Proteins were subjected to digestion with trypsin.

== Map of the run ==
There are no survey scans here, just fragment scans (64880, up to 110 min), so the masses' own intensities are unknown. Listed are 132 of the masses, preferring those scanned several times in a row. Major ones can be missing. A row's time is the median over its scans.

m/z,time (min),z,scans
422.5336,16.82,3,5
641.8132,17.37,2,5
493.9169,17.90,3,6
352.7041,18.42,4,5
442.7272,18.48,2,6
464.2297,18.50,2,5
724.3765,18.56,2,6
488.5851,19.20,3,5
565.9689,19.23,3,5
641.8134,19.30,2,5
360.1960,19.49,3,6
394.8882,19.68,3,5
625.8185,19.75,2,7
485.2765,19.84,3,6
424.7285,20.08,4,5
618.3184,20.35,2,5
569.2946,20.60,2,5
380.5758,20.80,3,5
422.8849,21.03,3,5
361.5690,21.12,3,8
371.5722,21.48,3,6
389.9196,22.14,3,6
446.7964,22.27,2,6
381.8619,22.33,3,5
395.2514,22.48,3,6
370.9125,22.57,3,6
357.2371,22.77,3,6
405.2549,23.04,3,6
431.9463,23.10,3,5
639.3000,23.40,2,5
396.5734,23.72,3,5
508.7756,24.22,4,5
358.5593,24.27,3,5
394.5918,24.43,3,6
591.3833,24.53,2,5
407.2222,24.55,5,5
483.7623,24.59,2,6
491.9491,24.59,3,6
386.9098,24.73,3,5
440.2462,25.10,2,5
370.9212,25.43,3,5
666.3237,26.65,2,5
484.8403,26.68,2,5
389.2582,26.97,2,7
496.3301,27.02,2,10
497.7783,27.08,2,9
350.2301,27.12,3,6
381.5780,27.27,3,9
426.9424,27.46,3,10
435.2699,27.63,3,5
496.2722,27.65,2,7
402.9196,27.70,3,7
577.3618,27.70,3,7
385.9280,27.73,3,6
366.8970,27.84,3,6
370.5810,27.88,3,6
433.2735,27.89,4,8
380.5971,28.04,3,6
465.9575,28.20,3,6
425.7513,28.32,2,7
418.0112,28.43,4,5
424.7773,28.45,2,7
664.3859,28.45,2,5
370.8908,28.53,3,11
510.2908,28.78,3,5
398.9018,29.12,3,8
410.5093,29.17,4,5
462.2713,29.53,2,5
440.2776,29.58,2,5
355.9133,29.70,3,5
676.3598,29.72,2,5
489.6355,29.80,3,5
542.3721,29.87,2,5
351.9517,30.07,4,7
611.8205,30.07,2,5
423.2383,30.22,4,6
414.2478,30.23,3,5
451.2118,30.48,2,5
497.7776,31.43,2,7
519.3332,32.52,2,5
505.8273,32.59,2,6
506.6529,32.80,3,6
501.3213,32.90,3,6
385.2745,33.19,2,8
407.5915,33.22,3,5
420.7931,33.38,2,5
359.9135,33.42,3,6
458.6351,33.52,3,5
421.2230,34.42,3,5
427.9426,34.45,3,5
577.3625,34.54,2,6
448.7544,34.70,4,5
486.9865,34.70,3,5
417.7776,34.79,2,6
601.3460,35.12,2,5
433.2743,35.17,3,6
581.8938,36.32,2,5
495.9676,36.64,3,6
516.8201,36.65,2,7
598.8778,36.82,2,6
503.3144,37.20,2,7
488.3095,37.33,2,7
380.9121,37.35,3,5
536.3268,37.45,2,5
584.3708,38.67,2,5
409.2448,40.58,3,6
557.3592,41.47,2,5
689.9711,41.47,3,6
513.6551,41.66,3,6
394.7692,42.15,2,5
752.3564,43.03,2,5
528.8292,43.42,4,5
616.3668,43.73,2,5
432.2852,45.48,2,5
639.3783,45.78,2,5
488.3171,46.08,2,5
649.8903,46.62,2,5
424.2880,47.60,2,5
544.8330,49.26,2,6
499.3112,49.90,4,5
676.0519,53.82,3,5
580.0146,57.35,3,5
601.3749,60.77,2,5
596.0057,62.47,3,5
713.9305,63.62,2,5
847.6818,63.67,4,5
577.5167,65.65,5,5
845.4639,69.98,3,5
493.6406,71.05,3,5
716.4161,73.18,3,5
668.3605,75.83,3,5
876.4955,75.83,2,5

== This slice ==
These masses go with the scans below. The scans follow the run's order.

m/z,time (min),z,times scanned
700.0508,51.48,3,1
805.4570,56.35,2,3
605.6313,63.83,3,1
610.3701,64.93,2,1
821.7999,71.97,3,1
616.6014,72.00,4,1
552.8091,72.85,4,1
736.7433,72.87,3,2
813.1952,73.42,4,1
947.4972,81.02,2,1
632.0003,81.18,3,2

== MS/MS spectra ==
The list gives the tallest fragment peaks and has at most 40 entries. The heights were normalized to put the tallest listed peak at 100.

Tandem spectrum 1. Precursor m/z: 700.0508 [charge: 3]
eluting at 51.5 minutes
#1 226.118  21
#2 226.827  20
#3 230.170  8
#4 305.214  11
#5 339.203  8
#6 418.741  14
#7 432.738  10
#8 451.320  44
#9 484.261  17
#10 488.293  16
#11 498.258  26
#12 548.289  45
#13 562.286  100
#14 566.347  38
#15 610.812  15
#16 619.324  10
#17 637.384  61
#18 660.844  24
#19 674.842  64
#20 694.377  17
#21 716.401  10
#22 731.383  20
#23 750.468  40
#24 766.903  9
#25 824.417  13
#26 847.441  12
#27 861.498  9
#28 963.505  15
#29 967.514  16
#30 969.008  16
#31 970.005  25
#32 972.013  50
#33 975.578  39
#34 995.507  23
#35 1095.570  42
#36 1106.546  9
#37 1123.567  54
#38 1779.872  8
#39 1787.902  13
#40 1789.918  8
Leading candidate: (tmtpro)-RTGNMMQPQLADK(tmtpro) (prob. 99%)
Labelled peaks:
562.286	b(7) 2+
674.842	b(9) 2+
637.384	y(3)
1123.567	b(7)
451.320	y(1)
1095.570	a(7)
750.468	y(4)
975.578	y(6)
566.347	y(2)
498.258	b(6) 2+
995.507	b(6)
226.118	int. QP
731.383	b(10) 2+
694.377	precursor-NH3 3+
488.293	y(6) 2+
967.514	a(6)
610.812	b(8) 2+
824.417	b(12) 2+
847.441	b(5)-NH3
305.214	whole tag
716.401	b(4)-NH3
432.738	b(5) 2+
861.498	y(5)-NH3
1106.546	b(7)-NH3
766.903	b(11) 2+
339.203	int. PQL

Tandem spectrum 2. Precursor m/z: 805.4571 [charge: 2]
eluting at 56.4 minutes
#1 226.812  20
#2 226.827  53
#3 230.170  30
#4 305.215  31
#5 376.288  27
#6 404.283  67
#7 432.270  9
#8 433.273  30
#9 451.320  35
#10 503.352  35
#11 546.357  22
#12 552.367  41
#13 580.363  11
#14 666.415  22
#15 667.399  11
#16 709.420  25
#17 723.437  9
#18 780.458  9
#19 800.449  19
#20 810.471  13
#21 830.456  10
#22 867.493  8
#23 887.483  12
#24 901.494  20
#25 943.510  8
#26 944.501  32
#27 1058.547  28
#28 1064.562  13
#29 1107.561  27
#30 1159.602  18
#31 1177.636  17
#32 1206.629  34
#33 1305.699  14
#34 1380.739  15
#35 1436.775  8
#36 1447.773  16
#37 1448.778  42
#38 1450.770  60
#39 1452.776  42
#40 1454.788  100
Leading candidate: (tmtpro)-VVYGGYDTK(tmtpro) (prob. 99%)
Labelled peaks:
404.283	b(1)
552.367	y(2)
503.352	b(2)
451.320	y(1)
1206.629	y(8)
944.501	y(6)
305.215	whole tag
1058.547	b(7)
376.288	a(1)
1107.561	y(7)
666.415	b(3)
1159.602	b(8)
887.483	y(5)
667.399	y(3)
830.456	y(4)
780.458	b(5)
723.437	b(4)
943.510	b(6)
Looks chimeric with: (tmtpro)-QLYTGYEK(tmtpro) (2+), giving b(2) 546.357, y(2) 580.363, b(3) 709.420, y(4) 800.449, b(4) 810.471, b(5) 867.493, y(5) 901.494, y(6) 1064.562, y(7) 1177.636

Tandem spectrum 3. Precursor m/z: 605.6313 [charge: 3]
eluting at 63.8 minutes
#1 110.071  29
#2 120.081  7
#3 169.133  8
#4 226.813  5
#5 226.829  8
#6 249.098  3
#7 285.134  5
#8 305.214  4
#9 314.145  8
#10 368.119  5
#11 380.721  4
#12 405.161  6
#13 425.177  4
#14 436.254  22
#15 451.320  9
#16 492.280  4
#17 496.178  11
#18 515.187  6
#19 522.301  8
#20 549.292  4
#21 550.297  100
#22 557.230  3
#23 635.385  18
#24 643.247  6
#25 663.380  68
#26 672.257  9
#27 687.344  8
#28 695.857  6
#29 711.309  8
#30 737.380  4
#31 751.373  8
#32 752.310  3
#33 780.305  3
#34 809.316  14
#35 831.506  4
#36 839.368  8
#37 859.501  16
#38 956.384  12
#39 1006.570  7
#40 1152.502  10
Leading candidate: (tmtpro)-MNIPVFHDDQHGT (prob. 99%)
Labelled peaks:
550.297	b(2)
663.380	b(3)
110.071	immonium H
436.254	b(1)
635.385	a(3)
859.501	b(5)
809.316	y(7)
956.384	y(8)
496.178	int. HDDQ
1152.502	y(10)
672.257	y(6)
314.145	y(3)
687.344	b(9) 2+
751.373	b(10) 2+
522.301	a(2)
711.309	int. PVFHDD
120.081	immonium F
1006.570	b(6)
405.161	y(7) 2+
515.187	int. FHDD
285.134	int. FH
368.119	int. HDD
831.506	a(5)
305.214	whole tag
425.177	y(4)-NH3
557.230	y(5)

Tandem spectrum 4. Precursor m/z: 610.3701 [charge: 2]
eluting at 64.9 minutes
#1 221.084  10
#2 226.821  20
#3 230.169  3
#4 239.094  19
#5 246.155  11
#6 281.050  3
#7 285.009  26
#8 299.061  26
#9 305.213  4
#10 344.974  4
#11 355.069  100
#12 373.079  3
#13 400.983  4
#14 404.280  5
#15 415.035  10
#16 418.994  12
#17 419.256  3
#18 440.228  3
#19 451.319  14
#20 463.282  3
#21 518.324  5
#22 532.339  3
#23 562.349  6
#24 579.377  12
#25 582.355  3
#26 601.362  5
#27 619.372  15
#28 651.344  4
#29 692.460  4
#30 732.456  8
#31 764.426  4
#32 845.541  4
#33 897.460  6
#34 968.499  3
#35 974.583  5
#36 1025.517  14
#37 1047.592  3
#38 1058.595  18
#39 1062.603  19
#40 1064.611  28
Leading candidate: (tmtpro)-VSQIIEAR (prob. 70%); none of these (prob. 30%)
Labelled peaks:
619.372	b(3)
246.155	y(2)
732.456	b(4)
601.362	y(5)
404.280	b(1)
974.583	b(6)
845.541	b(5)
305.213	whole tag

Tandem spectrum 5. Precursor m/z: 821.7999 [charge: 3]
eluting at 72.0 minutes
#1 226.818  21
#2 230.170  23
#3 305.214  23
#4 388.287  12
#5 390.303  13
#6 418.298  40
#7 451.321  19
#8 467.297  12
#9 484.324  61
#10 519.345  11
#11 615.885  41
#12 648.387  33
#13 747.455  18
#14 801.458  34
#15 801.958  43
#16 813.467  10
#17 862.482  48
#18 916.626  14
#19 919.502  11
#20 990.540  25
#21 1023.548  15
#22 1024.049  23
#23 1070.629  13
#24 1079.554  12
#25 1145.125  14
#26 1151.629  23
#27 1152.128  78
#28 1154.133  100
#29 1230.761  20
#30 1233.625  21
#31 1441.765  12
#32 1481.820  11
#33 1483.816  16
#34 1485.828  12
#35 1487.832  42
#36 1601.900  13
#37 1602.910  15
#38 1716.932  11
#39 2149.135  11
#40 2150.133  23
Leading candidate: (tmtpro)-LTEVDGAQDQWK(tmtpro)PLVR (prob. 99%)
Labelled peaks:
484.324	y(4)
862.482	b(5)
801.958	y(11) 2+ M+1
615.885	y(7) 2+
418.298	b(1)
801.458	y(11) 2+
648.387	b(3)
990.540	b(7)
1024.049	y(15) 2+ M+1
305.214	whole tag
1233.625	b(9)
1230.761	y(7)
747.455	b(4)
1023.548	y(15) 2+
1602.910	y(11) M+1
916.626	y(5)
390.303	a(1)
1601.900	y(11)
467.297	y(4)-NH3
1716.932	y(12)
919.502	b(6)
519.345	b(2)

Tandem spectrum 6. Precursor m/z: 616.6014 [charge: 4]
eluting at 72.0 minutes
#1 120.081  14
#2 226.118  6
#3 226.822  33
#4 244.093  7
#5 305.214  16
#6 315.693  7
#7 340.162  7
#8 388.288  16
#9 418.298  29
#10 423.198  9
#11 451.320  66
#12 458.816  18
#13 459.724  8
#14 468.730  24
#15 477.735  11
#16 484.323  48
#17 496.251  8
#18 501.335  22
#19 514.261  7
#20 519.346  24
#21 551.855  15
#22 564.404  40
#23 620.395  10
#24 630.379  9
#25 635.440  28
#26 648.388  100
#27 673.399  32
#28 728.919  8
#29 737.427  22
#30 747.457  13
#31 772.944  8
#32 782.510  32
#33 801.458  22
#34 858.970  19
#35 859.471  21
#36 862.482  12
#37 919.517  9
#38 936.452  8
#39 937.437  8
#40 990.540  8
Same neutral mass as scan 5, at another charge and at about the same time. The peaks in common include that scan's b(1), b(2), b(3), b(4), b(5), b(7), y(4) and y(11) 2+.
Leading candidate: (tmtpro)-LTEVDGAQDQWK(tmtpro)PLVR (prob. 99%)
Labelled peaks:
648.388	b(3)
484.323	y(4)
673.399	y(8) 2+
418.298	b(1)
519.346	b(2)
501.335	b(2)-H2O
737.427	y(9) 2+
801.458	y(11) 2+
859.471	y(12) 2+ M+1
858.970	y(12) 2+
458.816	y(5) 2+
305.214	whole tag
551.855	y(6) 2+
747.457	b(4)
862.482	b(5)
620.395	a(3)
630.379	b(3)-H2O
990.540	b(7)
728.919	y(9)-NH3 2+
772.944	y(10) 2+
244.093	int. QD

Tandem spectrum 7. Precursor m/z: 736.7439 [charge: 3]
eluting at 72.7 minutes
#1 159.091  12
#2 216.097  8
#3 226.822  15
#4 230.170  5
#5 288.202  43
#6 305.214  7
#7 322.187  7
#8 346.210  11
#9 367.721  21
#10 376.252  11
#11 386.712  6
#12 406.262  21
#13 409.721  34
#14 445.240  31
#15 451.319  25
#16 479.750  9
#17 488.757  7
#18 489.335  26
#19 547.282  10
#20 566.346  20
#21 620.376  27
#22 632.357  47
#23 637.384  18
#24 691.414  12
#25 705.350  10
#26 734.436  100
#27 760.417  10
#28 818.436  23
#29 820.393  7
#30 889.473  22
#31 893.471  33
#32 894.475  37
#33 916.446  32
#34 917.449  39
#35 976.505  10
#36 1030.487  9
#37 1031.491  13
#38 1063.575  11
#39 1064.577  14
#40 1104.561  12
Leading candidate: (tmtpro)-TPEWASQITGVPADK(tmtpro) (prob. 99%)
Labelled peaks:
734.436	y(4)
632.357	b(3)
893.471	y(14)-NH3 2+
451.319	y(1)
818.436	b(4)
889.473	b(5)
406.262	b(1)
367.721	y(4) 2+
566.346	y(2)
637.384	y(3)
159.091	immonium W
1104.561	b(7)
976.505	b(6)
216.097	int. SQ
305.214	whole tag
Looks chimeric with: (tmtpro)-AIMASDLGLNPNSAGSDIR (3+), giving y(2) 288.202, b(2) 489.335, y(5) 547.282, b(3) 620.376, b(4) 691.414, y(7) 705.350, y(9) 916.446, y(10) 1030.487, b(8) 1063.575

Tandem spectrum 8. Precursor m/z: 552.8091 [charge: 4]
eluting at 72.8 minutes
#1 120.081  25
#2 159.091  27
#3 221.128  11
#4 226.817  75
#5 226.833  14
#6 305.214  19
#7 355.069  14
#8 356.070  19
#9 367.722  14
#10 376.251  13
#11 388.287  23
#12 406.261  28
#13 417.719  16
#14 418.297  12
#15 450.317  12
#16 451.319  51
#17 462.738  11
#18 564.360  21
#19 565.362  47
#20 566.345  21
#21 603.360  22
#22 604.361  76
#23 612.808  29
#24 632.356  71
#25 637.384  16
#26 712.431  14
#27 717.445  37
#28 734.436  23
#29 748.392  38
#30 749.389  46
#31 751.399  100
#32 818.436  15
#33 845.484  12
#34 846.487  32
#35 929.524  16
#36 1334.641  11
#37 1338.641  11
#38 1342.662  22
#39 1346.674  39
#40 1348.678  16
Same neutral mass as scan 7, at another charge and at about the same time. The peaks in common include scan 7's b(1), b(3), b(4), y(1), y(2), y(3), y(4) and y(4) 2+.
Leading candidate: (tmtpro)-TPEWASQITGVPADK(tmtpro) (prob. 99%)
Labelled peaks:
604.361	a(3)
632.356	b(3)
451.319	y(1)
406.261	b(1)
159.091	immonium W
734.436	y(4)
566.345	y(2)
305.214	whole tag
637.384	y(3)
818.436	b(4)
367.722	y(4) 2+

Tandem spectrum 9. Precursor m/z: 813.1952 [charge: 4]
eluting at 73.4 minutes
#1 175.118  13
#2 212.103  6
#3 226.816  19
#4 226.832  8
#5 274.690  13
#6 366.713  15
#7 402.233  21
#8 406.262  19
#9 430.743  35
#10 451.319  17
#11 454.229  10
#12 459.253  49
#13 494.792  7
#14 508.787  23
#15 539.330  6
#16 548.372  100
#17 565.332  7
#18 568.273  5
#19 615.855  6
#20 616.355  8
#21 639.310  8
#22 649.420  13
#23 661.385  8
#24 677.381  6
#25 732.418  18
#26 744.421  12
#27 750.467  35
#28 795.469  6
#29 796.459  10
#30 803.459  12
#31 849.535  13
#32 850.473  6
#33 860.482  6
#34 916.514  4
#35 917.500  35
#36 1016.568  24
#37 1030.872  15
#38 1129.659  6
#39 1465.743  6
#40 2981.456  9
Leading candidate: (tmtpro)-TPTGAAGGVLTGTYPNPGLADNAVTTPK(tmtpro) (prob. 99%)
Labelled peaks:
548.372	y(2)
917.500	b(8)
750.467	y(4)
1016.568	b(9)
406.262	b(1)
732.418	b(5)
451.319	y(1)
849.535	y(5)
649.420	y(3)
274.690	y(2) 2+
803.459	b(6)
744.421	y(12) 2+
454.229	int. PGLAD
661.385	b(4)
860.482	b(7)
1129.659	b(10)
212.103	int. PN
568.273	int. PGLADN

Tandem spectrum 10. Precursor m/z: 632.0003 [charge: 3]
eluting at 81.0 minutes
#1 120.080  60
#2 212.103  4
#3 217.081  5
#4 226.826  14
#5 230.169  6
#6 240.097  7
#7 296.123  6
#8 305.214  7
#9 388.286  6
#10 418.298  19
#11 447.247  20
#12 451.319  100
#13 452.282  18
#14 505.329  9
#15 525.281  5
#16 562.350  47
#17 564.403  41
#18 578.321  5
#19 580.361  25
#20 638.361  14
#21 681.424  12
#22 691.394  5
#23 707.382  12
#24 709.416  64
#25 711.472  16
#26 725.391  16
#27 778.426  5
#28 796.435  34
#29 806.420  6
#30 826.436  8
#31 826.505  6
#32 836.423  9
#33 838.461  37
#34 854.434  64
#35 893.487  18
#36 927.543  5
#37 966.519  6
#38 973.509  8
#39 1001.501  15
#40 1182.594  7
Leading candidate: (tmtpro)-FWSEFPSEEK(tmtpro) (prob. 99%)
Labelled peaks:
451.319	y(1)
854.434	b(4)
120.080	immonium F
562.350	y(2)-H2O
796.435	y(4)
580.361	y(2)
447.247	y(5) 2+
893.487	y(5)
452.282	b(1)
725.391	b(3)
1001.501	b(5)
638.361	b(2)
707.382	b(3)-H2O
836.423	b(4)-H2O
973.509	a(5)
826.436	a(4)
305.214	whole tag
217.081	int. SE
778.426	y(4)-H2O
691.394	y(3)-H2O

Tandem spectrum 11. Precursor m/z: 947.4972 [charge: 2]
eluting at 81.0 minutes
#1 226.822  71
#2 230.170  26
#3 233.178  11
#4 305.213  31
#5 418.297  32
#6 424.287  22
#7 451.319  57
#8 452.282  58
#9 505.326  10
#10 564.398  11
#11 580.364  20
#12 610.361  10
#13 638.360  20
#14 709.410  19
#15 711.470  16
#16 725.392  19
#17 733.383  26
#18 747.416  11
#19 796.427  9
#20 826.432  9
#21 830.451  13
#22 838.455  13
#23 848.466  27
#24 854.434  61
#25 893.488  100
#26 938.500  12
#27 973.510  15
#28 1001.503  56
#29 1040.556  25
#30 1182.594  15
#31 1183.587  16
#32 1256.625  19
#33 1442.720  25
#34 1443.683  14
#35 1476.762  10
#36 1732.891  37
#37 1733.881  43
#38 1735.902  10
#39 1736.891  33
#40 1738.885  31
The same neutral mass as scan 10, at another charge and at about the same time. The peaks in common include scan 10's b(1), b(2), b(3), b(4), b(5), y(1), y(2) and y(5).
Leading candidate: (tmtpro)-FWSEFPSEEK(tmtpro) (prob. 99%)
Labelled peaks:
893.488	y(5)
854.434	b(4)
452.282	b(1)
451.319	y(1)
1001.503	b(5)
305.213	whole tag
1442.720	y(9)
1040.556	y(6)
424.287	a(1)
638.360	b(2)
580.364	y(2)
1256.625	y(8)
709.410	y(3)
725.392	b(3)
973.510	a(5)
1443.683	b(9)
610.361	a(2)

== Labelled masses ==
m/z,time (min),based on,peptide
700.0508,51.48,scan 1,(tmtpro)-RTGNMMQPQLADK(tmtpro)
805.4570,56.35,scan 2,(tmtpro)-VVYGGYDTK(tmtpro)
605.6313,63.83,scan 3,(tmtpro)-MNIPVFHDDQHGT
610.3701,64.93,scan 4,(tmtpro)-VSQIIEAR (uncertain)
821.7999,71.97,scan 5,(tmtpro)-LTEVDGAQDQWK(tmtpro)PLVR
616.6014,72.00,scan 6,(tmtpro)-LTEVDGAQDQWK(tmtpro)PLVR
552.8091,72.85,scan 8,(tmtpro)-TPEWASQITGVPADK(tmtpro)
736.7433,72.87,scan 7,(tmtpro)-TPEWASQITGVPADK(tmtpro)
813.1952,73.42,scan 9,(tmtpro)-TPTGAAGGVLTGTYPNPGLADNAVTTPK(tmtpro)
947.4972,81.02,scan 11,(tmtpro)-FWSEFPSEEK(tmtpro)
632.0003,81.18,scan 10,(tmtpro)-FWSEFPSEEK(tmtpro)